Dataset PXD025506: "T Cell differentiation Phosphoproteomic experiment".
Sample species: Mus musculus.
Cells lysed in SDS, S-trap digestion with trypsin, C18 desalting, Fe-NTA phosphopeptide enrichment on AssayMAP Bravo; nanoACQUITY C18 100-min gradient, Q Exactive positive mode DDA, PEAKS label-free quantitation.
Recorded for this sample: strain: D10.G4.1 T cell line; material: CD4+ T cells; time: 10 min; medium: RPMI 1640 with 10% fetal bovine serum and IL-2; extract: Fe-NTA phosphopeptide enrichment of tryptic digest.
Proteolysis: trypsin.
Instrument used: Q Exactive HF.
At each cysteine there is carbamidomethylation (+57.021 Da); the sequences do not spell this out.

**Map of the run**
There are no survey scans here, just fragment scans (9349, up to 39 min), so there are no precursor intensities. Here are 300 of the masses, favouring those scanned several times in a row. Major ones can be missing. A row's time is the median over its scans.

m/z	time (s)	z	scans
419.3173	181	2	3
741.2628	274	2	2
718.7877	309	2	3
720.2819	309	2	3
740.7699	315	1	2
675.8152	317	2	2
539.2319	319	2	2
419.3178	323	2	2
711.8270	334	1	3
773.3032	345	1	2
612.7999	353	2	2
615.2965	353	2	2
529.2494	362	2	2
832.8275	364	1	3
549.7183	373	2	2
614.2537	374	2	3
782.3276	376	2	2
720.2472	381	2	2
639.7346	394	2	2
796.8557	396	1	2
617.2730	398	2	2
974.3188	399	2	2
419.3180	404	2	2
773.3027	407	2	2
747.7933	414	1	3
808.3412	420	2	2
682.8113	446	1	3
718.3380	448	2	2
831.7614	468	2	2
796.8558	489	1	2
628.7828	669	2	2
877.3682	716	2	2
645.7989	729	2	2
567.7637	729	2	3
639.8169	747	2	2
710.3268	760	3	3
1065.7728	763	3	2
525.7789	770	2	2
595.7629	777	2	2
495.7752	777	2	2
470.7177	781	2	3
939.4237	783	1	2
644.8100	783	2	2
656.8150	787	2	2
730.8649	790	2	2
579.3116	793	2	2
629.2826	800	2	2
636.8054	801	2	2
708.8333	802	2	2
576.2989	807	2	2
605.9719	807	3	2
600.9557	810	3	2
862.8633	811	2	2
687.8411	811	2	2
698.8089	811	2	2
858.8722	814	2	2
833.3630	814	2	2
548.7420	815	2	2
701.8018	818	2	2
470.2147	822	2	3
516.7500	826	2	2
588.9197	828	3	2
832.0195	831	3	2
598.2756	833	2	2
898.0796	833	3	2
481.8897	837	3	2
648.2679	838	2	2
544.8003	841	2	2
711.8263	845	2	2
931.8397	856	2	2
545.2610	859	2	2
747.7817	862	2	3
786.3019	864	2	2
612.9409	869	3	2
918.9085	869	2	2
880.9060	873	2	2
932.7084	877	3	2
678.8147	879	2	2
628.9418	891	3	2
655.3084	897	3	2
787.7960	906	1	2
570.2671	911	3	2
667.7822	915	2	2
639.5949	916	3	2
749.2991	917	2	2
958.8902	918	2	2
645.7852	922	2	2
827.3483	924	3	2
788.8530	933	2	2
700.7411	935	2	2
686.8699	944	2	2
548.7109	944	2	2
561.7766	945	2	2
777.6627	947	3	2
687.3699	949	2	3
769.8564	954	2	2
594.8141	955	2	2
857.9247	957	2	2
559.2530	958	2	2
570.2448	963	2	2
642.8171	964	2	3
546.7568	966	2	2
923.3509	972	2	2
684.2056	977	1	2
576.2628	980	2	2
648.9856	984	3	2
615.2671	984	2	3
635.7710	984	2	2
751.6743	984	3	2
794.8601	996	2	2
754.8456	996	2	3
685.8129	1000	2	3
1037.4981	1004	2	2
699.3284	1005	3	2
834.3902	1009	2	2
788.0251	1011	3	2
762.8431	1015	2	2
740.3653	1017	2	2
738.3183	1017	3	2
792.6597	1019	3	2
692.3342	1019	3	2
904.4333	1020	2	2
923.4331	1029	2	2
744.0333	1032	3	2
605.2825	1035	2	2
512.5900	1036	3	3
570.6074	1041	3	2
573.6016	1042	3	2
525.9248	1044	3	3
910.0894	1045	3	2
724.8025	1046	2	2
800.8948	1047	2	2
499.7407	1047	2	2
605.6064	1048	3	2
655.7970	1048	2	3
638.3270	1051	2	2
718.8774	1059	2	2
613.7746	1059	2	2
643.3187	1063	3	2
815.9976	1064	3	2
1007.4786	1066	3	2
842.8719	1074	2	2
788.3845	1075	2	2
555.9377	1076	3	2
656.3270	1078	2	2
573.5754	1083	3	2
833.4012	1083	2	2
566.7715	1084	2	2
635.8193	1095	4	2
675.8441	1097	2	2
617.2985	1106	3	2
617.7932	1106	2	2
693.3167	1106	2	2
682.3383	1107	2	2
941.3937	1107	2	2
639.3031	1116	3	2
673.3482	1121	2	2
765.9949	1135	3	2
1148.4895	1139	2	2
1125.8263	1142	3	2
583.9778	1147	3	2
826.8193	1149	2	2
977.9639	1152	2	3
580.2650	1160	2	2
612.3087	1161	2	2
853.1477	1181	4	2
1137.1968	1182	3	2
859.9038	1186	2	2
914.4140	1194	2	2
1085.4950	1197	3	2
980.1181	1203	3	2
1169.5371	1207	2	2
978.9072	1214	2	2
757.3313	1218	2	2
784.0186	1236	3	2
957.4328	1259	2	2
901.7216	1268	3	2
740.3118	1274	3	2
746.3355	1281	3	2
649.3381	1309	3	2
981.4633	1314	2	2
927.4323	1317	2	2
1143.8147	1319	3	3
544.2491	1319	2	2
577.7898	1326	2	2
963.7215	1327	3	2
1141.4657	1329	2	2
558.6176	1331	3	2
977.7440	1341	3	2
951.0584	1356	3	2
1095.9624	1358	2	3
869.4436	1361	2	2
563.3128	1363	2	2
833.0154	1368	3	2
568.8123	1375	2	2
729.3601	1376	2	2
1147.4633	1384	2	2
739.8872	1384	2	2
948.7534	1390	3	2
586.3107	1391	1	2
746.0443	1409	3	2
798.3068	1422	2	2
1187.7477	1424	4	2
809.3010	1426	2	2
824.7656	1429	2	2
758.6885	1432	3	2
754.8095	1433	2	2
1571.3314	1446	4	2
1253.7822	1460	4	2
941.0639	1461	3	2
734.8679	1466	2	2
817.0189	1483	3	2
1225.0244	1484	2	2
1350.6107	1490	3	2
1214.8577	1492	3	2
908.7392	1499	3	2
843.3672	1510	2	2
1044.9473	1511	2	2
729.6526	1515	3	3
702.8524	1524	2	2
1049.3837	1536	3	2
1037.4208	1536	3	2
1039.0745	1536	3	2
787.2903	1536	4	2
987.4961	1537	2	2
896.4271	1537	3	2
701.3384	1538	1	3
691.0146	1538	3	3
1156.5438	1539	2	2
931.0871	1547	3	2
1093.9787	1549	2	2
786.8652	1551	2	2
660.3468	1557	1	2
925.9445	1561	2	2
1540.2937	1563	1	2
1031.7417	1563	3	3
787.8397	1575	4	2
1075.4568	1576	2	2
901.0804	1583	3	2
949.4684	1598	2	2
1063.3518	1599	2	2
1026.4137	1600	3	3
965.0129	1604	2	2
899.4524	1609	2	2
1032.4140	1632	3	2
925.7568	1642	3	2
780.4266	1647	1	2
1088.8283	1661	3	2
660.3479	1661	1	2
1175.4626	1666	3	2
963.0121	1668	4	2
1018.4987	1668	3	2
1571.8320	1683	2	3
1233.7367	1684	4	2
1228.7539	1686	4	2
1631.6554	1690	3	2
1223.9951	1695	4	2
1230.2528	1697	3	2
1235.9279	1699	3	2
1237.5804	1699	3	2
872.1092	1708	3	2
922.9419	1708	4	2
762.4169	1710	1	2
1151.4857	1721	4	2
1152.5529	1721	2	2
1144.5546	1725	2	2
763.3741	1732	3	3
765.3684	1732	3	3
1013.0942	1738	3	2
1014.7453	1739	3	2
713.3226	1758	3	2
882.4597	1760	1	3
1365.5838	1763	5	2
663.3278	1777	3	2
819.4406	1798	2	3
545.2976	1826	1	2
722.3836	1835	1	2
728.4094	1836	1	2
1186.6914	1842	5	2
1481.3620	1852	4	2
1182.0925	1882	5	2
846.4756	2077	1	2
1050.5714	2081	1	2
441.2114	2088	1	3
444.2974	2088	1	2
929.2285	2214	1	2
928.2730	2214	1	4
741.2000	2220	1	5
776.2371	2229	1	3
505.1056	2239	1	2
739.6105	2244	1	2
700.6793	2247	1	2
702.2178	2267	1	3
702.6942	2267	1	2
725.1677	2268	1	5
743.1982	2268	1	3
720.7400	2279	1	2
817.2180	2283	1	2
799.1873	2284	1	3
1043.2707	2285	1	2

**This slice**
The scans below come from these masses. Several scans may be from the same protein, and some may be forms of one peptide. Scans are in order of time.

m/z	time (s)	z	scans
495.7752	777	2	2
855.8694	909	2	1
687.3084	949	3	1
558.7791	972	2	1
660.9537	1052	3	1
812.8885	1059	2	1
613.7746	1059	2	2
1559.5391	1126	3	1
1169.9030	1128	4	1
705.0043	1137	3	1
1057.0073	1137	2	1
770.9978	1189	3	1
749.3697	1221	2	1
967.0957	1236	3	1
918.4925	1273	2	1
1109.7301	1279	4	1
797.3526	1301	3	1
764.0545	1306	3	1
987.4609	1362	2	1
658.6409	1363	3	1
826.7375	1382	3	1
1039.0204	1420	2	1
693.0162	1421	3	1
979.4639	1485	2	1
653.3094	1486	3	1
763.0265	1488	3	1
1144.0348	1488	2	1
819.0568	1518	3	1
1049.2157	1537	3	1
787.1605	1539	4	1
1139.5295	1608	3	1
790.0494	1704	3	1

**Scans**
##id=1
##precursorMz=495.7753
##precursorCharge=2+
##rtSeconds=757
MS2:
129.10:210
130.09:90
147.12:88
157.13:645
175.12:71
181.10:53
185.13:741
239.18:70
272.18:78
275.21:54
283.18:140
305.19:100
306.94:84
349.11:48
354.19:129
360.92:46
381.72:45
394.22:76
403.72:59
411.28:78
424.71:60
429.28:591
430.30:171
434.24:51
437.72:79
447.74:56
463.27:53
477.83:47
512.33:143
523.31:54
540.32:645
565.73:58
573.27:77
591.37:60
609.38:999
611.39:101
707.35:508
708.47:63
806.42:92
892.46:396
Proposed peptide: ALVPT(ph)PGKK
Match confidence: 0.99
From: Nucleolin (Ncl, P09405)
Peaks accounted for: y1-H2O 129.10, y1-NH3 130.09, y1 147.12, a2 157.13, b2 185.13, y2 275.21, y6-H3PO4++ 305.19, y6++ 354.19, y7++ 403.72, y4 429.28, y5-H3PO4 512.33, y6-H3PO4 609.38, y6 707.35, y7 806.42

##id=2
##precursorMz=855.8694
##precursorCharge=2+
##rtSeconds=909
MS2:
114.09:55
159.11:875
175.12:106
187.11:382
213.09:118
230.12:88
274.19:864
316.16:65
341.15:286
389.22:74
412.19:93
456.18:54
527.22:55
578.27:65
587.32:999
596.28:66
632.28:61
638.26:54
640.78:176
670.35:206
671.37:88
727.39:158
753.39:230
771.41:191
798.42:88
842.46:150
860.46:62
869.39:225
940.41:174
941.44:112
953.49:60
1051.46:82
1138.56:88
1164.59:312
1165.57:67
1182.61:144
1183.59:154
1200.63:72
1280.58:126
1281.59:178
Proposed peptide: SVEDPDQATT(ph)PTDVR
Match confidence: 0.98
From: G1/S-specific cyclin-D2 (Ccnd2, P30280)
Peaks accounted for: a2 159.11, y1 175.12, b2 187.11, y2 274.19, b3 316.16, int. PDQ 341.15, y3 389.22, y5 587.32, y11-NH3++ 632.28, y11++ 640.78, y6-H3PO4 670.35, y7-H3PO4 771.41, y8-H3PO4 842.46, y7 869.39, y8 940.41, y9-NH3 1051.46, y11-H3PO4 1182.61, y11 1280.58, y11 isotope 1281.59

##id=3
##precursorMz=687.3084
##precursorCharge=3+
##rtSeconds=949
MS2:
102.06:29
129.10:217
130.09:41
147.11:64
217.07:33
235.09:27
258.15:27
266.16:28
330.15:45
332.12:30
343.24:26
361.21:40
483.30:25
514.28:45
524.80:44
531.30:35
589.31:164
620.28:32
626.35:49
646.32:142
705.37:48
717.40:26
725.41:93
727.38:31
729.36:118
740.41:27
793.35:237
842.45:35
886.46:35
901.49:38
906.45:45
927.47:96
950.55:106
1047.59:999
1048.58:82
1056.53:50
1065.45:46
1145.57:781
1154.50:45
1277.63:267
Proposed peptide: S(ph)M(ox)IKPAVSDEIM(ox)DQQQK
Match confidence: 0.95
From: Advillin (Avil, O88398)
Peaks accounted for: Imm-E 102.06, y1-H2O 129.10, y1-NH3 130.09, y1 147.11, b2-H3PO4 217.07, y2-NH3 258.15, y4++ 266.16, b3-H3PO4 330.15, y4-NH3 514.28, y4 531.30, y5 646.32, b7-H3PO4 725.41, y6-CH4SO 729.36, y6 793.35, y7 906.45, b9-H3PO4 927.47, b10-H3PO4 1056.53, b10 1154.50

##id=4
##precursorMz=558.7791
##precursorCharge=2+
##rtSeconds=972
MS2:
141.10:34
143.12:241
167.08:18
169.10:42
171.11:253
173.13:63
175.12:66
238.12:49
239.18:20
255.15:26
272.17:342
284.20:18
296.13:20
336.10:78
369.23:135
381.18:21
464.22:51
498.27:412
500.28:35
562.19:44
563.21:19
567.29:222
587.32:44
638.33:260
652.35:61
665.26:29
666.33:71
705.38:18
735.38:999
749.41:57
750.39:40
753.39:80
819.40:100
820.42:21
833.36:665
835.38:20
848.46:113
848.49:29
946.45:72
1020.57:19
Proposed peptide: AVLPAS(ph)PEPR
Match confidence: 0.99
From: Chromosome alignment-maintaining phosphoprotein 1 (Champ1, Q8K327)
Peaks accounted for: a2 143.12, b2 171.11, y1 175.12, y2-NH3 255.15, y2 272.17, b3 284.20, int. PAS(ph) 336.10, y4 498.27, int. PAS(ph)PE 562.19, y5-H3PO4 567.29, y6-H3PO4 638.33, y5 665.26, y7-H3PO4 735.38, y7 833.36, y8-H3PO4 848.46, y8 946.45

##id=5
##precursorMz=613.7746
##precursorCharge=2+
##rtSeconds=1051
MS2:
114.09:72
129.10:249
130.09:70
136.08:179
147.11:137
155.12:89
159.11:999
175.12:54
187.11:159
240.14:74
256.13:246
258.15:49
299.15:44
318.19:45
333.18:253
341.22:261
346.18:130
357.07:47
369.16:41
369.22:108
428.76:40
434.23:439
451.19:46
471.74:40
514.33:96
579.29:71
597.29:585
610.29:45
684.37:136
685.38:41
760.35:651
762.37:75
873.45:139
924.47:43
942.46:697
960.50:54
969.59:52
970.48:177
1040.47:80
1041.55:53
Proposed peptide: SVS(ph)LYYTGEK
Match confidence: 0.99
From: Nucleolin (Ncl, P09405)
Peaks accounted for: y1-H2O 129.10, y1-NH3 130.09, Imm-Y 136.08, y1 147.11, a2 159.11, b2 187.11, b3-H3PO4 256.13, y2-H2O 258.15, y3 333.18, y4 434.23, y8-H3PO4++ 471.74, y5 597.29, y6 760.35, y8-H3PO4 942.46

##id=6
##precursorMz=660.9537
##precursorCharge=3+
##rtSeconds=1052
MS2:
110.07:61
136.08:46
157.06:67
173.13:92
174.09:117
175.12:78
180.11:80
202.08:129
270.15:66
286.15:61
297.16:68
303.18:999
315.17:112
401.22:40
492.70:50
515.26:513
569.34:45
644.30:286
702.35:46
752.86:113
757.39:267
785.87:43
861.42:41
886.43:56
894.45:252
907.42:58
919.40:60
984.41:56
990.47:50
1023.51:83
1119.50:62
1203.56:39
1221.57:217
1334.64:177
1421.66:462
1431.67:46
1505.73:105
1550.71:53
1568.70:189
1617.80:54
Proposed peptide: NSLM(ox)SLS(ph)EEHLEPDQR
Match confidence: 0.95
From: A-kinase anchor protein 13 (Akap13, E9Q394)
Peaks accounted for: Imm-H 110.07, a2 174.09, y1 175.12, b2 202.08, y2-NH3 286.15, b3-H2O 297.16, y2 303.18, b3 315.17, y4 515.26, y5 644.30, y6 757.39, y7 894.45, y11-H3PO4 1334.64, y12-H3PO4 1421.66, y13-H3PO4 1568.70

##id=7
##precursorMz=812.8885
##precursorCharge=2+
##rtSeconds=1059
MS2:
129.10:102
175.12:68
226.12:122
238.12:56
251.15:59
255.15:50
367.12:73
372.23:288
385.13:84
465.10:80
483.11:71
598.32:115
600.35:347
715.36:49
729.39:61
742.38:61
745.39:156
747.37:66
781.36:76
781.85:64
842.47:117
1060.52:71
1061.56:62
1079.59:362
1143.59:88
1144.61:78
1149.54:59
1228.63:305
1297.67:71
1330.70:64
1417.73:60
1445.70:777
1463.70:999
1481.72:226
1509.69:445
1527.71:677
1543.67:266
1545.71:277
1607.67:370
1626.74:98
Proposed peptide: KTS(ph)PASLDFPEPQK
Match confidence: 0.70
Could also be: KT(ph)SPASLDFPEPQK, probability 0.15
Localization is not certain.
From: Chromosome alignment-maintaining phosphoprotein 1 (Champ1, Q8K327)
Peaks accounted for (first sequence): y1-H2O 129.10, y3 372.23, y5 598.32, y6 745.39, y11 1228.63

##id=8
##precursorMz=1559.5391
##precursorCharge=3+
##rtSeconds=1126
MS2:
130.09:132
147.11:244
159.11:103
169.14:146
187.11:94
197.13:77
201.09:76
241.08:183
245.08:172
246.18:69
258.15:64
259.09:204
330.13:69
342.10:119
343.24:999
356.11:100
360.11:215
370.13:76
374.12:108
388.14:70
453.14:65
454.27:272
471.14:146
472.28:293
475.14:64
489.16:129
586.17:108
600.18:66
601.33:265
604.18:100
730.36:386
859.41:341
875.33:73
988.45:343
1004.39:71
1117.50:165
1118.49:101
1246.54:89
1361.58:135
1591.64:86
Proposed peptide: SVAEEEDDEEEDEDDEDEDDEEEDDEDDDEEEEEEEPVK
Match confidence: 0.90
From: Nucleolin (Ncl, P09405)
Peaks accounted for: y1-NH3 130.09, y1 147.11, a2 159.11, b2 187.11, int. AE 201.09, int. EE-H2O 241.08, int. ED 245.08, y2 246.18, b3 258.15, int. EE 259.09, int. AEE 330.13, int. EDD-H2O 342.10, y3 343.24, int. EED-H2O 356.11, int. EDD 360.11, int. EEE-H2O 370.13, int. EED 374.12, int. EEE 388.14, y4-H2O 454.27, y4 472.28, int. DEDD 475.14, y5 601.33, y6 730.36, y7 859.41, b8 875.33, y8 988.45, b9 1004.39, y9 1117.50, y10 1246.54, y11 1361.58, y13 1591.64

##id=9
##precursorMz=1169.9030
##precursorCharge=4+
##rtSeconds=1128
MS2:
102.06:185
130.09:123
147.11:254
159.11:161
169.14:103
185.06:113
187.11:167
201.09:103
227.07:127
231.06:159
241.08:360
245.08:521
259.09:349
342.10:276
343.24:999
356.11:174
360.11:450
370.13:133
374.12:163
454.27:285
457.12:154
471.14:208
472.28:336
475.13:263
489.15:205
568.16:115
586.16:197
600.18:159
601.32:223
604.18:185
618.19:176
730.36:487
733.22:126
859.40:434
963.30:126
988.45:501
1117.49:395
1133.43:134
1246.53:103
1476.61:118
The same neutral mass as scan 8, in a different charge state and at about the same time. Shared peaks include that scan's y3, y4, y5, y6, y7, y8, y9 and y10.
Proposed peptide: SVAEEEDDEEEDEDDEDEDDEEEDDEDDDEEEEEEEPVK
Match confidence: 0.90
From: Nucleolin (Ncl, P09405)
Peaks accounted for: y1-NH3 130.09, y1 147.11, a2 159.11, b2 187.11, int. AE 201.09, int. ED-H2O 227.07, int. DD 231.06, int. EE-H2O 241.08, int. ED 245.08, int. EE 259.09, int. EDD-H2O 342.10, y3 343.24, int. EED-H2O 356.11, int. EDD 360.11, int. EED 374.12, y4-H2O 454.27, y4 472.28, int. DEDD 475.13, int. EEDD 489.15, y5 601.32, y6 730.36, y7 859.40, y8 988.45, y9 1117.49, b10 1133.43, y10 1246.53, y12 1476.61

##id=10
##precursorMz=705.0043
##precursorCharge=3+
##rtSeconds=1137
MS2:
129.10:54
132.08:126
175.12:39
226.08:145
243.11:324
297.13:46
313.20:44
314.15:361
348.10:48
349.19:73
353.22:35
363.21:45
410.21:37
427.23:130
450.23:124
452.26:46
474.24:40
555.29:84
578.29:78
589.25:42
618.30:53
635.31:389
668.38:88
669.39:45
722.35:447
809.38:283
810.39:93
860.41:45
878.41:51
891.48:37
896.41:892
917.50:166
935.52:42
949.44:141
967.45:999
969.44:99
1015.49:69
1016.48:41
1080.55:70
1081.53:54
Proposed peptide: NQAIQIS(ph)PTIASSSGQTSSR
Match confidence: 0.95
From: Pyrin and HIN domain-containing protein 1 (Pyhin1, Q8BV49) (or a close relative)
Peaks accounted for: y1 175.12, b2-NH3 226.08, b2 243.11, b3 314.15, y3 349.19, b4-NH3 410.21, b4 427.23, y4 450.23, b5 555.29, y5 578.29, y6 635.31, b6 668.38, y7 722.35, y8 809.38, y9-H2O 878.41, y9 896.41, y10-H2O 949.44, y10 967.45

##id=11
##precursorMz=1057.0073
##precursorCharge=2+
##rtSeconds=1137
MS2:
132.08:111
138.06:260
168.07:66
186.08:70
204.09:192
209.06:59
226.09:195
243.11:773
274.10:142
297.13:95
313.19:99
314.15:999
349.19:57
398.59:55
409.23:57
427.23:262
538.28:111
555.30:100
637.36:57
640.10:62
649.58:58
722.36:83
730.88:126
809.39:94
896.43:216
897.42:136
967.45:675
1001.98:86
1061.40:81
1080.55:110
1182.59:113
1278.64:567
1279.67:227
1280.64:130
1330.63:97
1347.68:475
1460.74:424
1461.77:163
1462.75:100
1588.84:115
The same neutral mass as scan 10, in a different charge state and at about the same time. The peaks in common include that scan's b2, b3, b4, b5, y3, y8, y9 and y10.
Proposed peptide: NQAIQIS(ph)PTIASSSGQTSSR
Match confidence: 0.90
From: Pyrin and HIN domain-containing protein 1 (Pyhin1, Q8BV49) (or a close relative)
Peaks accounted for: b2-NH3 226.09, b2 243.11, b3-NH3 297.13, int. QAI 313.19, b3 314.15, y3 349.19, b4-H2O 409.23, b4 427.23, b5-NH3 538.28, b5 555.30, y15-H3PO4++ 730.88, y8 809.39, y9 896.43, y10 967.45, y11 1080.55, y13 1278.64, y14-H3PO4 1347.68, y15-H3PO4 1460.74

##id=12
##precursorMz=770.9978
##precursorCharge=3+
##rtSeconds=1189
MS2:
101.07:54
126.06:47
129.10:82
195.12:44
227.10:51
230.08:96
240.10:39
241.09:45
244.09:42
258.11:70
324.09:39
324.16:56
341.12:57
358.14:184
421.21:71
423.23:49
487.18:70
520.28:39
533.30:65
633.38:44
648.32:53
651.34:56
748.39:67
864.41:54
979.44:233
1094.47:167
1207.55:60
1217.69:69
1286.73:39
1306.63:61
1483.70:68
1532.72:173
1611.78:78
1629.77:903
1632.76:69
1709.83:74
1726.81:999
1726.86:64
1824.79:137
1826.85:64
Proposed peptide: NDQEPPPEVLDFS(ph)DDEKEK
Match confidence: 0.99
From: H/ACA ribonucleoprotein complex non-core subunit NAF1 (Naf1, Q3UMQ8)
Peaks accounted for: Imm-Q 101.07, y1-H2O 129.10, int. EP 227.10, b2 230.08, int. QE-H2O 240.10, int. DQ 244.09, int. QE 258.11, int. EPP 324.16, b3 358.14, int. EPPP 421.21, int. PPEV 423.23, b4 487.18, int. PPPEV 520.28, y4 533.30, y5 648.32, int. PPEVLD 651.34, y8-H3PO4 979.44, y9-H3PO4 1094.47, y10-H3PO4 1207.55, y11-H3PO4 1306.63, y13-H3PO4 1532.72, y14-H3PO4 1629.77, y15-H3PO4 1726.81, y15 1824.79

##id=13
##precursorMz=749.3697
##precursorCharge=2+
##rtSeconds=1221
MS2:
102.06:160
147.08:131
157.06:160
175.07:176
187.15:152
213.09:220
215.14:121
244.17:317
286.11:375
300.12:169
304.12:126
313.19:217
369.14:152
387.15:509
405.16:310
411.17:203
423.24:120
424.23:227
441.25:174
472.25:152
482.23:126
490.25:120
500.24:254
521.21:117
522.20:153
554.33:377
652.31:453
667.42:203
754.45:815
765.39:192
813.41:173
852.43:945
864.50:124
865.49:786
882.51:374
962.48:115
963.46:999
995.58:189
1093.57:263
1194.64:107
Proposed peptide: SSETLQSIIQS(ph)PK
Match confidence: 0.99
From: Pyrin and HIN domain-containing protein 1 (Pyhin1, Q8BV49)
Peaks accounted for: a2 147.08, b2-H2O 157.06, b2 175.07, int. TL-CO 187.15, int. TL 215.14, y2 244.17, b3-H2O 286.11, b3 304.12, y3-H3PO4 313.19, b4-H2O 387.15, b4 405.16, y3 411.17, y4-H3PO4 441.25, int. ETLQ 472.25, y8-NH3++ 482.23, b5-H2O 500.24, y4-H2O 521.21, y4-NH3 522.20, y5-H3PO4 554.33, y5 652.31, y6-H3PO4 667.42, y7-H3PO4 754.45, y6 765.39, y7 852.43, y8-H3PO4 882.51, y8-H2O 962.48, y8-NH3 963.46, y9-H3PO4 995.58, y9 1093.57

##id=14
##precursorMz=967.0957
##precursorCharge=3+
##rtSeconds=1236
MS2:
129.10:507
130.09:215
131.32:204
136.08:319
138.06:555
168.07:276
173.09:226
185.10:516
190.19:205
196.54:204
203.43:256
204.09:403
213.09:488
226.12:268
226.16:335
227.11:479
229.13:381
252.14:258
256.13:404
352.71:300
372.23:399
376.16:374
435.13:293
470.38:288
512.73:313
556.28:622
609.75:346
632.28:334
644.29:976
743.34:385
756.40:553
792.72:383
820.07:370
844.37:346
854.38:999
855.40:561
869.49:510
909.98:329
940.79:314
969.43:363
Proposed peptide: not identified

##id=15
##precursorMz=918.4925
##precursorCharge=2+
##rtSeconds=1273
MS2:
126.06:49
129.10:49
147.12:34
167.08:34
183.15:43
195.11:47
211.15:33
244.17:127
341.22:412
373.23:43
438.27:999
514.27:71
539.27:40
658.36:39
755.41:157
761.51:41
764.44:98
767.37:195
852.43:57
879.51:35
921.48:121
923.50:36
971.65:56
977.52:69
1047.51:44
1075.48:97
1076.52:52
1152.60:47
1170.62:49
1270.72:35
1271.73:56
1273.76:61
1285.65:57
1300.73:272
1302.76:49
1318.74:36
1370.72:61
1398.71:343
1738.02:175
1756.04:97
Proposed peptide: LDERPSS(ph)PIPLLPPPK
Match confidence: 0.75
Could also be: LDERPS(ph)SPIPLLPPPK, probability 0.15
Localization is not certain.
From: Histone-lysine N-methyltransferase SETD1A (Setd1a, E9PYH6)
Peaks accounted for (first sequence): y1-H2O 129.10, y1 147.12, int. PP 195.11, y2 244.17, y3 341.22, y4 438.27, b7-H3PO4 767.37, y9 971.65, b9-H3PO4 977.52, b9 1075.48, b12-H3PO4 1300.73, a12 1370.72, b12 1398.71

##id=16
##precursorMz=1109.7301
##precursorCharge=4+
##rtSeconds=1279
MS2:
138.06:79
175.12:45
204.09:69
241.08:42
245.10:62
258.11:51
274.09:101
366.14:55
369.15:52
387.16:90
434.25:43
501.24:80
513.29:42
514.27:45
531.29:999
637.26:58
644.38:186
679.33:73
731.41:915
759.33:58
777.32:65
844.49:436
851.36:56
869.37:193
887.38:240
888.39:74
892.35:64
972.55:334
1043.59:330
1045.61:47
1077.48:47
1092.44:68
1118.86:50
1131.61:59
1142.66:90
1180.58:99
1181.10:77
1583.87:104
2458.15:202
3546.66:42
Proposed peptide: QEEPSTSQPM(ox)STTNEDAEPES(ph)GRST(ph)PDTQVAQLSLPTASR
Match confidence: 0.25
Could also be: QEEPSTSQPM(ox)STTNEDAEPESGRS(ph)T(ph)PDTQVAQLSLPTASR, probability 0.25; QEEPSTSQPM(ox)STTNEDAEPES(ph)GRS(ph)TPDTQVAQLSLPTASR, probability 0.10; none of these, probability 0.40
Localization is not certain.
From: Pyrin and HIN domain-containing protein 1 (Pyhin1, Q8BV49) (or a close relative), if the peptide is right
Peaks accounted for (first sequence): y1 175.12, b2-NH3 241.08, b2 258.11, b3-H2O 369.15, y10-H2O++ 513.29, y5 531.29, y6 644.38, y7 731.41, b7 759.33, y8 844.49, b8-H2O 869.37, b8 887.38, y9 972.55, y10 1043.59, y11 1142.66, y22-H3PO4++ 1180.58, y15 1583.87

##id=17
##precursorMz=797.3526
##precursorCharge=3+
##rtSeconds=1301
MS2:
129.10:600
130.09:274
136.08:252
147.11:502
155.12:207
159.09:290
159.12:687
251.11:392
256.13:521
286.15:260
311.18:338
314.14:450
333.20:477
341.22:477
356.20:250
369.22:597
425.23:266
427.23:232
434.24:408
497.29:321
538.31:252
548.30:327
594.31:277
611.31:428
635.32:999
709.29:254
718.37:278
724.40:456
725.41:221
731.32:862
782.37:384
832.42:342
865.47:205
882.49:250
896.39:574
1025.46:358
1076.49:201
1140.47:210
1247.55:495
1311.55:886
Proposed peptide: SVS(ph)IQNITGVGNDENM(ox)SNTWK
Match confidence: 0.55
Could also be: S(ph)VSIQNITGVGNDENM(ox)SNTWK, probability 0.40
Localization is not certain.
From: A-kinase anchor protein 13 (Akap13, E9Q394)
Peaks accounted for (first sequence): y1-H2O 129.10, y1-NH3 130.09, y1 147.11, Imm-W 159.09, a2 159.12, b3-H3PO4 256.13, y2 333.20, b4-H3PO4 369.22, y3 434.24, b5-H3PO4 497.29, y4 548.30, b6-H3PO4 611.31, y5 635.32, b6 709.29, b7-H3PO4 724.40, y6 782.37, b9-H3PO4 882.49, y7 896.39, y8 1025.46, y9 1140.47, y11 1311.55

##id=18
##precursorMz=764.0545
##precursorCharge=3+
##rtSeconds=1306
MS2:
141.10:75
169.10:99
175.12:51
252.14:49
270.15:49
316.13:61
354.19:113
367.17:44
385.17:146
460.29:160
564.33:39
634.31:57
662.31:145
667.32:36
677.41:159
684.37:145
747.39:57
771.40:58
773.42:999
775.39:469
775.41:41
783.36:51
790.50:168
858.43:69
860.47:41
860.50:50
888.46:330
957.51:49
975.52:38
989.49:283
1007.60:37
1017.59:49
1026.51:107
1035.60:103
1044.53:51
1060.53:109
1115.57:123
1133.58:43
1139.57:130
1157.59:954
Proposed peptide: GRAS(ph)PLLLSSAPATDPTDAITR
Match confidence: 0.99
From: DISP complex protein LRCH3 (Lrch3, Q8BVU0)
Peaks accounted for: int. AP-CO 141.10, int. AP 169.10, y1 175.12, int. PAT 270.15, b4-H3PO4 354.19, int. PATD 385.17, y4 460.29, b6-H3PO4 564.33, a6 634.31, b6 662.31, b7-H3PO4 677.41, a7 747.39, y7 773.42, b7 775.39, b8-H3PO4 790.50, b17++ 858.43, b9-H2O 957.51, y9 989.49, b11-H3PO4 1035.60, b10-H2O 1044.53, y10 1060.53, b11-H2O 1115.57, b11 1133.58, y11-H2O 1139.57, y11 1157.59

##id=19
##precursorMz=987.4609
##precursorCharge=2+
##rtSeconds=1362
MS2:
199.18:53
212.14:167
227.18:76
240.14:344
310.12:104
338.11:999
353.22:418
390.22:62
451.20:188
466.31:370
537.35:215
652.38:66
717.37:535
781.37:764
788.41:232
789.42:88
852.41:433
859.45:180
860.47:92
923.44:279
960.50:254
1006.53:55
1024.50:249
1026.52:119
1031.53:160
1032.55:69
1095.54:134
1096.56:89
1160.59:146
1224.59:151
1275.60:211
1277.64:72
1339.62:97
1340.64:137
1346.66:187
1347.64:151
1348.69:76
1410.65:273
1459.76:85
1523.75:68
Proposed peptide: S(ph)AVLLADEATAAPM(ox)FTNR
Match confidence: 0.99
From: A-kinase anchor protein 13 (Akap13, E9Q394)
Peaks accounted for: b3-H3PO4 240.14, a3 310.12, b3 338.11, b4-H3PO4 353.22, b4 451.20, b5-H3PO4 466.31, b6-H3PO4 537.35, b7-H3PO4 652.38, y6-CH4SO 717.37, y6 781.37, y7-CH4SO 788.41, y7 852.41, y16-H2O++ 859.45, y8 923.44, y9-CH4SO 960.50, y9 1024.50, y10-CH4SO 1031.53, y10 1095.54, y12-CH4SO 1275.60, y12 1339.62, y13 1410.65

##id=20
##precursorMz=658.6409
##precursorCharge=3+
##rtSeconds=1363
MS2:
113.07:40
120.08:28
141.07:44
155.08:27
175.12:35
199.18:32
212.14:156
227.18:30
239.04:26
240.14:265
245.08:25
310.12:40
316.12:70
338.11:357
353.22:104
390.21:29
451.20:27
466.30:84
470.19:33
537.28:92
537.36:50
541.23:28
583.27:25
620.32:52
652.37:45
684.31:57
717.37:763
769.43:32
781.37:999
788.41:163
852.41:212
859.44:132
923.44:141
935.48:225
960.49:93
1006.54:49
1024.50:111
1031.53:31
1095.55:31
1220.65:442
The same neutral mass as scan 19, at another charge and at about the same time. Recurring here: scan 19's b3, b4, y6, y7, y8, y9 and y10.
Proposed peptide: S(ph)AVLLADEATAAPM(ox)FTNR
Match confidence: 0.99
From: A-kinase anchor protein 13 (Akap13, E9Q394)
Peaks accounted for: Imm-F 120.08, b2-H3PO4 141.07, y1 175.12, int. LL 227.18, b2 239.04, b3-H3PO4 240.14, a3 310.12, int. ADE 316.12, b3 338.11, b4-H3PO4 353.22, y3 390.21, b4 451.20, b5-H3PO4 466.30, y4 537.28, y5-CH4SO 620.32, b7-H3PO4 652.37, y5 684.31, y6-CH4SO 717.37, y6 781.37, y7-CH4SO 788.41, y7 852.41, y16-H2O++ 859.44, y8 923.44, y9-CH4SO 960.49, y9 1024.50, y10-CH4SO 1031.53, y10 1095.55

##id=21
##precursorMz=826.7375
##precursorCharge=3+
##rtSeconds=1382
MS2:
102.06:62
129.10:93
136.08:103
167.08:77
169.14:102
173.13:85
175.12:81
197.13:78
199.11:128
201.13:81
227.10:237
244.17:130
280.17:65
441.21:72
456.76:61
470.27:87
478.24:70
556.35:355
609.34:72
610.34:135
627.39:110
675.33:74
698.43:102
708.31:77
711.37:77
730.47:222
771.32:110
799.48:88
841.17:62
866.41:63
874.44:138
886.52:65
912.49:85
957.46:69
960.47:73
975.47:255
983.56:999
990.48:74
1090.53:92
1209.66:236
Proposed peptide: TVS(ph)FSAAEEAPVPEPSTAAPLQAK
Match confidence: 0.50
Could also be: TVSFS(ph)AAEEAPVPEPSTAAPLQAK, probability 0.40; none of these, probability 0.10
Localization is not certain.
From: Histone-lysine N-methyltransferase SETD1A (Setd1a, E9PYH6)
Peaks accounted for (first sequence): Imm-E 102.06, y1-H2O 129.10, a2 173.13, b2 201.13, y5 556.35, y6 627.39, y7 698.43, y8 799.48, y10 983.56, y12 1209.66

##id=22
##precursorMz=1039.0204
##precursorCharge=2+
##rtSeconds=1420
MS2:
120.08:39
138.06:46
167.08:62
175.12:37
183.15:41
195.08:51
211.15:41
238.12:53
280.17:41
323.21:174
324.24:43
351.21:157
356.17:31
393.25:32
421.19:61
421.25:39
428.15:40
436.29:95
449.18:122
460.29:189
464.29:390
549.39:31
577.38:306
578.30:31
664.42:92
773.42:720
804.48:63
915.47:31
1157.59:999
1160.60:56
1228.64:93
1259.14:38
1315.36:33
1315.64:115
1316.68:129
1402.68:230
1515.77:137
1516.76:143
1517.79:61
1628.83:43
Relative to scan 18, the neutral mass is about 213.12 Da lighter. Shared peaks include that scan's y4, y7 and y11. Shifted by that mass: scan 18's b6 to 449.18 (b4 here).
Proposed peptide: AS(ph)PLLLSSAPATDPTDAITR
Match confidence: 0.90
From: DISP complex protein LRCH3 (Lrch3, Q8BVU0)
Peaks accounted for: b4-H3PO4 351.21, b4 449.18, y4 460.29, b5-H3PO4 464.29, b6-H3PO4 577.38, y7 773.42, y11 1157.59, y13 1315.64, y14 1402.68, y15 1515.77, y15 isotope 1516.76, y16 1628.83

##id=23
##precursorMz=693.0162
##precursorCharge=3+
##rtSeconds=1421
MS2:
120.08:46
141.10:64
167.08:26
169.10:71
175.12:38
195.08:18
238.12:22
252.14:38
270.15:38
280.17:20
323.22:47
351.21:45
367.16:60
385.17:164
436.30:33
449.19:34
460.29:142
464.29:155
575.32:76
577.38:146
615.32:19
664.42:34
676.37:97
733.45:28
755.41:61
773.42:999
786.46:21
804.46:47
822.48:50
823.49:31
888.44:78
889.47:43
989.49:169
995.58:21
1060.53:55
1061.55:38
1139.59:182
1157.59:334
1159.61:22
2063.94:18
The same neutral mass as scan 22, at another charge and at about the same time. Recurring here: that scan's y4, y7 and y11.
Proposed peptide: AS(ph)PLLLSSAPATDPTDAITR
Match confidence: 0.99
From: DISP complex protein LRCH3 (Lrch3, Q8BVU0)
Peaks accounted for: int. AP-CO 141.10, int. AP 169.10, y1 175.12, b3-H3PO4 238.12, b4-H3PO4 351.21, int. PATD 385.17, y4 460.29, b5-H3PO4 464.29, y5 575.32, b6-H3PO4 577.38, b7-H3PO4 664.42, y6 676.37, y7-H2O 755.41, y7 773.42, b9-H3PO4 822.48, y8 888.44, y9 989.49, y10 1060.53, y11-H2O 1139.59, y11 1157.59

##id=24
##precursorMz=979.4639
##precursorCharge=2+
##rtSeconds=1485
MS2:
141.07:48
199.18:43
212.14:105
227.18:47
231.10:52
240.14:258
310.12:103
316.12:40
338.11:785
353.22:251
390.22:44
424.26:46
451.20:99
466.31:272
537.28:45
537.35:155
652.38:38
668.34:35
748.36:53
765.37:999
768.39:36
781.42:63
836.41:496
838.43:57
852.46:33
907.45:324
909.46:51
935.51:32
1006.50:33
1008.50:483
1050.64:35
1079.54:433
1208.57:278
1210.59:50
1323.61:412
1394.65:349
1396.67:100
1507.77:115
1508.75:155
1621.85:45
Compared with scan 20, the neutral mass is about 15.99 Da lighter. Recurring here: scan 20's b3, b4, y3 and y4. Moved by the same mass: scan 20's y6 to 765.37, y7 to 836.41, y8 to 907.45, y9 to 1008.50, y10 to 1079.54.
Proposed peptide: S(ph)AVLLADEATAAPMFTNR
Match confidence: 0.99
From: A-kinase anchor protein 13 (Akap13, E9Q394)
Peaks accounted for: b2-H3PO4 141.07, int. LL 227.18, b3-H3PO4 240.14, a3 310.12, int. ADE 316.12, b3 338.11, b4-H3PO4 353.22, y3 390.22, b4 451.20, b5-H3PO4 466.31, y4 537.28, b6-H3PO4 537.35, b7-H3PO4 652.38, y6-NH3 748.36, y6 765.37, b8-H3PO4 781.42, y7 836.41, b9-H3PO4 852.46, y8 907.45, y9 1008.50, y10 1079.54, y11 1208.57, y12 1323.61, y13 1394.65

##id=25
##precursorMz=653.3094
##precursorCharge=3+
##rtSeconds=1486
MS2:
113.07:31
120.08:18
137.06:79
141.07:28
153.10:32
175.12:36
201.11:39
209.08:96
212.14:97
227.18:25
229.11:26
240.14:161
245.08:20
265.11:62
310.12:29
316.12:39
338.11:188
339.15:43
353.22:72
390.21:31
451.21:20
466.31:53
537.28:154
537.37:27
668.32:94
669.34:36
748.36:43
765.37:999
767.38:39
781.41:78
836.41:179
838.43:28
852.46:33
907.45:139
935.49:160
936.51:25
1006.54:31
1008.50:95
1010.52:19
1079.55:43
Same neutral mass as scan 24, at another charge and at about the same time. The peaks in common include that scan's b3, y3, y4, y6, y7, y8, y9 and y10.
Proposed peptide: S(ph)AVLLADEATAAPMFTNR
Match confidence: 0.99
From: A-kinase anchor protein 13 (Akap13, E9Q394)
Peaks accounted for: Imm-F 120.08, b2-H3PO4 141.07, y1 175.12, b3-H3PO4 240.14, a3 310.12, b3 338.11, b4-H3PO4 353.22, y3 390.21, b5-H3PO4 466.31, y4 537.28, y5 668.32, y6 765.37, b8-H3PO4 781.41, y7 836.41, b9-H3PO4 852.46, y8 907.45, y9 1008.50, y10 1079.55

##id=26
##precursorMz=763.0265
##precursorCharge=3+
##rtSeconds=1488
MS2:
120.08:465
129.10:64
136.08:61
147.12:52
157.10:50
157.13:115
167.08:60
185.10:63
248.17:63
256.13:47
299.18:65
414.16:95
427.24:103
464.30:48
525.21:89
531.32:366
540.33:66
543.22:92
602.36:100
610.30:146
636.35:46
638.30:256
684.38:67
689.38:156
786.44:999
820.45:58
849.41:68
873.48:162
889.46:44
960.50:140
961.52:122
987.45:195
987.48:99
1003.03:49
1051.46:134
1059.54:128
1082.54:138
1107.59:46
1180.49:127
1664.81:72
Proposed peptide: IPS(ph)FLPNSDEFSSPSAPSVTK
Match confidence: 0.99
From: A-kinase anchor protein 13 (Akap13, E9Q394)
Peaks accounted for: Imm-F 120.08, y1-H2O 129.10, y1 147.12, y2 248.17, int. PNSD 414.16, b4-H3PO4 427.24, b4 525.21, y5 531.32, b5-H3PO4 540.33, y6 602.36, y12-NH3++ 610.30, b5 638.30, y7 689.38, y8 786.44, b7 849.41, y9 873.48, y10 960.50, b9 1051.46, b10-H3PO4 1082.54, y11 1107.59, b10 1180.49

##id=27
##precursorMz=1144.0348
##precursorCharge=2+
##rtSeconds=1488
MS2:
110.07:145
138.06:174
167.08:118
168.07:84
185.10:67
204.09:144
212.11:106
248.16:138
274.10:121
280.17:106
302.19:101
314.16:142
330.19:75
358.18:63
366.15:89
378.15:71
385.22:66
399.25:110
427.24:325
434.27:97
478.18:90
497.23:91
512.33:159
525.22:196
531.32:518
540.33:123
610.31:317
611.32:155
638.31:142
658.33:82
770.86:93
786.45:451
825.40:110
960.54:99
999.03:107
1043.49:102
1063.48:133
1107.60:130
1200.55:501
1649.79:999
Same neutral mass as scan 26, at another charge and at about the same time. Shared peaks include that scan's b4, b5, y2, y5, y8 and y11.
Proposed peptide: IPS(ph)FLPNSDEFSSPSAPSVTK
Match confidence: 0.90
From: A-kinase anchor protein 13 (Akap13, E9Q394)
Peaks accounted for: y2 248.16, b3-H3PO4 280.17, b3 378.15, int. PSVT 385.22, b4-H3PO4 427.24, y4 434.27, a4 497.23, b4 525.22, y5 531.32, b5-H3PO4 540.33, y12-NH3++ 610.31, b5 638.31, y8 786.45, y16++ 825.40, y11 1107.60, y16 1649.79

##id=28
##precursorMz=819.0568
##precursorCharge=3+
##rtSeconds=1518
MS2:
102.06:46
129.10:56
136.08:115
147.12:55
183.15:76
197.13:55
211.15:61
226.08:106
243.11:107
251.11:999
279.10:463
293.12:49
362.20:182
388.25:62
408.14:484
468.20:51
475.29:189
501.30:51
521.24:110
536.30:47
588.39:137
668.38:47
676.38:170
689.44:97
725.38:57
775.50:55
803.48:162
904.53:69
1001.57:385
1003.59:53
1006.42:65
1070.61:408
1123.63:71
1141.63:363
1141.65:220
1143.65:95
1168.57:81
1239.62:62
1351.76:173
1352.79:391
Proposed peptide: DYEIENQNPLAS(ph)PTNTLLGSAK
Match confidence: 0.99
From: FMR1-interacting protein NUFIP2 (Nufip2, Q5F2E7)
Peaks accounted for: Imm-E 102.06, y1-H2O 129.10, Imm-Y 136.08, y1 147.12, a2 251.11, b2 279.10, y4 362.20, b3 408.14, y5 475.29, y10++ 501.30, y14-H3PO4++ 676.38, y7 689.44, y14++ 725.38, y8 803.48, y9 904.53, y10 1001.57, b8 1006.42, y11-H3PO4 1070.61, y12-H3PO4 1141.63, y11 1168.57, y12 1239.62, y14-H3PO4 1351.76

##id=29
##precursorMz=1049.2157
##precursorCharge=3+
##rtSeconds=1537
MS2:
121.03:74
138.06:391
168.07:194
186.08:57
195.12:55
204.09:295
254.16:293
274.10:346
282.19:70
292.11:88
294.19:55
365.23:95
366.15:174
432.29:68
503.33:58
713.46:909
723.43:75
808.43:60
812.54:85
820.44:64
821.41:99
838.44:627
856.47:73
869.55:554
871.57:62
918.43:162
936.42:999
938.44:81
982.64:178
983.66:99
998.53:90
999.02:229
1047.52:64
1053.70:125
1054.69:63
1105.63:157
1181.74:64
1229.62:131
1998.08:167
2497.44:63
Proposed peptide: RPS(ph)SSILDPPVSSGTASSSAQALGVPLATIAK
Match confidence: 0.20
Could also be: RPSS(ph)SILDPPVSSGTASSSAQALGVPLATIAK, probability 0.20; RPSSS(ph)ILDPPVSSGTASSSAQALGVPLATIAK, probability 0.20; none of these, probability 0.40
Localization is not certain.
From: Pyrin and HIN domain-containing protein 1 (Pyhin1, Q8BV49), if the peptide is right
Peaks accounted for (first sequence): int. PP 195.12, b2 254.16, y4 432.29, y5 503.33, y7 713.46, y8 812.54, b8-H3PO4 838.44, y9 869.55, b8-H2O 918.43, b8 936.42, b19-H2O++ 938.44, y10 982.64, y24++ 1105.63, y12 1181.74, b11 1229.62, y22-H2O 1998.08

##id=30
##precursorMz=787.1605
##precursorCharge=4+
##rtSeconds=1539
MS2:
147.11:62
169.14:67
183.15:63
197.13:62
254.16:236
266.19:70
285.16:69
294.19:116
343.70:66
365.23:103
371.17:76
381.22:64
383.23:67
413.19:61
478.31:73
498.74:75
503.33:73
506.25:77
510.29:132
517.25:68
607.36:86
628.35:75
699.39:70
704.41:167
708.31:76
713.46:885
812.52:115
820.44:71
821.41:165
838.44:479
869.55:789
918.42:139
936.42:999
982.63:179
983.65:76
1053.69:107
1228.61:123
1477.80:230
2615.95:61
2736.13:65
Proposed peptide: RPS(ph)SSILDPPVSSGTASSSAQALGVPLATIAK
Match confidence: 0.35
Could also be: RPSS(ph)SILDPPVSSGTASSSAQALGVPLATIAK, probability 0.30; RPSSS(ph)ILDPPVSSGTASSSAQALGVPLATIAK, probability 0.20
Localization is not certain.
From: Pyrin and HIN domain-containing protein 1 (Pyhin1, Q8BV49)
Peaks accounted for (first sequence): y1 147.11, int. PV-CO 169.14, int. PV 197.13, b2 254.16, b6 708.31, y7 713.46, y8 812.52, b8-H3PO4 838.44, y9 869.55, b8-H2O 918.42, b8 936.42, y10 982.63

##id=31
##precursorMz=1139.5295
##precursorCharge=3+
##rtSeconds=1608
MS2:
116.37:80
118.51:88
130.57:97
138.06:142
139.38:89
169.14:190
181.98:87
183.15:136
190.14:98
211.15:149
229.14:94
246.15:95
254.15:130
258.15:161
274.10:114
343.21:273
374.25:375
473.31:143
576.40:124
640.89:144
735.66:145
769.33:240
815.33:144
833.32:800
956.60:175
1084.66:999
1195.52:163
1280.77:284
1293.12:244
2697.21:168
Proposed peptide: SPPM(ox)EM(ox)QPPVS(ph)PQQSECNPVGALQELVVQK
Match confidence: 0.45
Could also be: SPPM(ox)EM(ox)QPPVSPQQS(ph)ECNPVGALQELVVQK, probability 0.10; none of these, probability 0.45
Localization is not certain.
From: RISC-loading complex subunit TARBP2 (Tarbp2, P97473), if the peptide is right
Peaks accounted for (first sequence): a3 254.15, y2-NH3 258.15, y3 374.25, y4 473.31, y12++ 640.89, b7-CH4SO 769.33, b7 833.32, y8 956.60, y10 1084.66, b11-H3PO4 1195.52, y12 1280.77

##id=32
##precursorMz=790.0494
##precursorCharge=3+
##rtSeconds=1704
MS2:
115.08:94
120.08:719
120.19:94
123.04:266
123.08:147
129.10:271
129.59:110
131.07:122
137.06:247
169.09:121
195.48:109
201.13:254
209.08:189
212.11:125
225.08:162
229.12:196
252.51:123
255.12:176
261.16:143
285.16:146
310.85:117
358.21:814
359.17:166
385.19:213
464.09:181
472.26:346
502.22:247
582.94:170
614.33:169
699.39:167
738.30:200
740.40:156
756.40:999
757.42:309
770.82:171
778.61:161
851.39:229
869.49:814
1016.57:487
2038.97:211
Proposed peptide: VEGSEPTT(ph)PFNLFIGNLNPNK
Match confidence: 0.70
Could also be: VEGSEPT(ph)TPFNLFIGNLNPNK, probability 0.15
Localization is not certain.
From: Nucleolin (Ncl, P09405)
Peaks accounted for (first sequence): Imm-F 120.08, y1-H2O 129.10, a2 201.13, int. NP 212.11, b2 229.12, y2 261.16, int. IGN 285.16, y3 358.21, int. PFN 359.17, y4 472.26, b5 502.22, y6 699.39, int. PTT(ph)PFN 738.30, y8 869.49, y9 1016.57

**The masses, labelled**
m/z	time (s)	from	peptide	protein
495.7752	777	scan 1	ALVPT(ph)PGKK	Ncl
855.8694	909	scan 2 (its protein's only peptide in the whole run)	SVEDPDQATT(ph)PTDVR	Ccnd2 (rests on one peptide)
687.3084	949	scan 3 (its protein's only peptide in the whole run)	S(ph)M(ox)IKPAVSDEIM(ox)DQQQK	Avil (rests on one peptide)
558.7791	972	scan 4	AVLPAS(ph)PEPR	Champ1
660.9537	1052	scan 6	NSLM(ox)SLS(ph)EEHLEPDQR	Akap13
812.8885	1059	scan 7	KTS(ph)PASLDFPEPQK (site uncertain)	Champ1
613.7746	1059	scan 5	SVS(ph)LYYTGEK	Ncl
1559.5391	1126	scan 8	SVAEEEDDEEEDEDDEDEDDEEEDDEDDDEEEEEEEPVK	Ncl
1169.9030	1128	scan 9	SVAEEEDDEEEDEDDEDEDDEEEDDEDDDEEEEEEEPVK	Ncl
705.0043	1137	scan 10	NQAIQIS(ph)PTIASSSGQTSSR	Pyhin1 (or a close relative)
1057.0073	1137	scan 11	NQAIQIS(ph)PTIASSSGQTSSR	Pyhin1 (or a close relative)
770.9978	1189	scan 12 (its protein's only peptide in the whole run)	NDQEPPPEVLDFS(ph)DDEKEK	Naf1 (rests on one peptide)
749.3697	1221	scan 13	SSETLQSIIQS(ph)PK	Pyhin1
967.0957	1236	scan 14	unknown	-
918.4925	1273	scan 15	LDERPSS(ph)PIPLLPPPK (site uncertain)	Setd1a
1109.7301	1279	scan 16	QEEPSTSQPM(ox)STTNEDAEPES(ph)GRST(ph)PDTQVAQLSLPTASR (only a guess)	Pyhin1 (or a close relative), if the peptide is right
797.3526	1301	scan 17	SVS(ph)IQNITGVGNDENM(ox)SNTWK (site uncertain)	Akap13
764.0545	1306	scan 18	GRAS(ph)PLLLSSAPATDPTDAITR	Lrch3
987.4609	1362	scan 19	S(ph)AVLLADEATAAPM(ox)FTNR	Akap13
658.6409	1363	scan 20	S(ph)AVLLADEATAAPM(ox)FTNR	Akap13
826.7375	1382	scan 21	TVS(ph)FSAAEEAPVPEPSTAAPLQAK (site uncertain)	Setd1a
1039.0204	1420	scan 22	AS(ph)PLLLSSAPATDPTDAITR	Lrch3
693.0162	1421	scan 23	AS(ph)PLLLSSAPATDPTDAITR	Lrch3
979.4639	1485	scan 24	S(ph)AVLLADEATAAPMFTNR	Akap13
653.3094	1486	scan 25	S(ph)AVLLADEATAAPMFTNR	Akap13
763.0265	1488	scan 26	IPS(ph)FLPNSDEFSSPSAPSVTK	Akap13
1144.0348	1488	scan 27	IPS(ph)FLPNSDEFSSPSAPSVTK	Akap13
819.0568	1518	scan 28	DYEIENQNPLAS(ph)PTNTLLGSAK	Nufip2
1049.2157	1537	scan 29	RPS(ph)SSILDPPVSSGTASSSAQALGVPLATIAK (only a guess)	Pyhin1, if the peptide is right
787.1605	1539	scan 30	RPS(ph)SSILDPPVSSGTASSSAQALGVPLATIAK (site uncertain)	Pyhin1
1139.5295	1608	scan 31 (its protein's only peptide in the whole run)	SPPM(ox)EM(ox)QPPVS(ph)PQQSECNPVGALQELVVQK (only a guess)	Tarbp2, if the peptide is right (rests on one peptide)
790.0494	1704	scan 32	VEGSEPTT(ph)PFNLFIGNLNPNK (site uncertain)	Ncl

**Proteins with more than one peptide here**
- Scans 1, 5, 8, 9 and 32: 4 peptides of Nucleolin (Ncl, P09405). These scans cover residues 117-125, 238-276, 300-320 and 460-469 of its 707 residues.
- Scans 4 and 7: 2 peptides of Chromosome alignment-maintaining phosphoprotein 1 (Champ1, Q8K327). These scans cover residues 446-459 and 527-536 of its 802 residues.
- Scans 6, 17, 19, 20, 24, 25, 26 and 27: 4 peptides of A-kinase anchor protein 13 (Akap13, E9Q394). These scans cover residues 1607-1622, 1839-1856, 1867-1887 and 2661-2681 of its 2776 residues.
- Scans 10, 11, 13 and 30: 3 peptides of Pyrin and HIN domain-containing protein 1 (Pyhin1, Q8BV49). These scans cover residues 146-178 and 182-213 of its 420 residues. 1 of the peptides could also come from a close relative. Scans 16 and 29 may belong here too.
- Scans 15 and 21: 2 peptides of Histone-lysine N-methyltransferase SETD1A (Setd1a, E9PYH6). These scans cover residues 1154-1169 and 1174-1197 of its 1716 residues.
- Scans 18, 22 and 23: 2 peptides of DISP complex protein LRCH3 (Lrch3, Q8BVU0). These scans cover residues 622-643 of its 778 residues.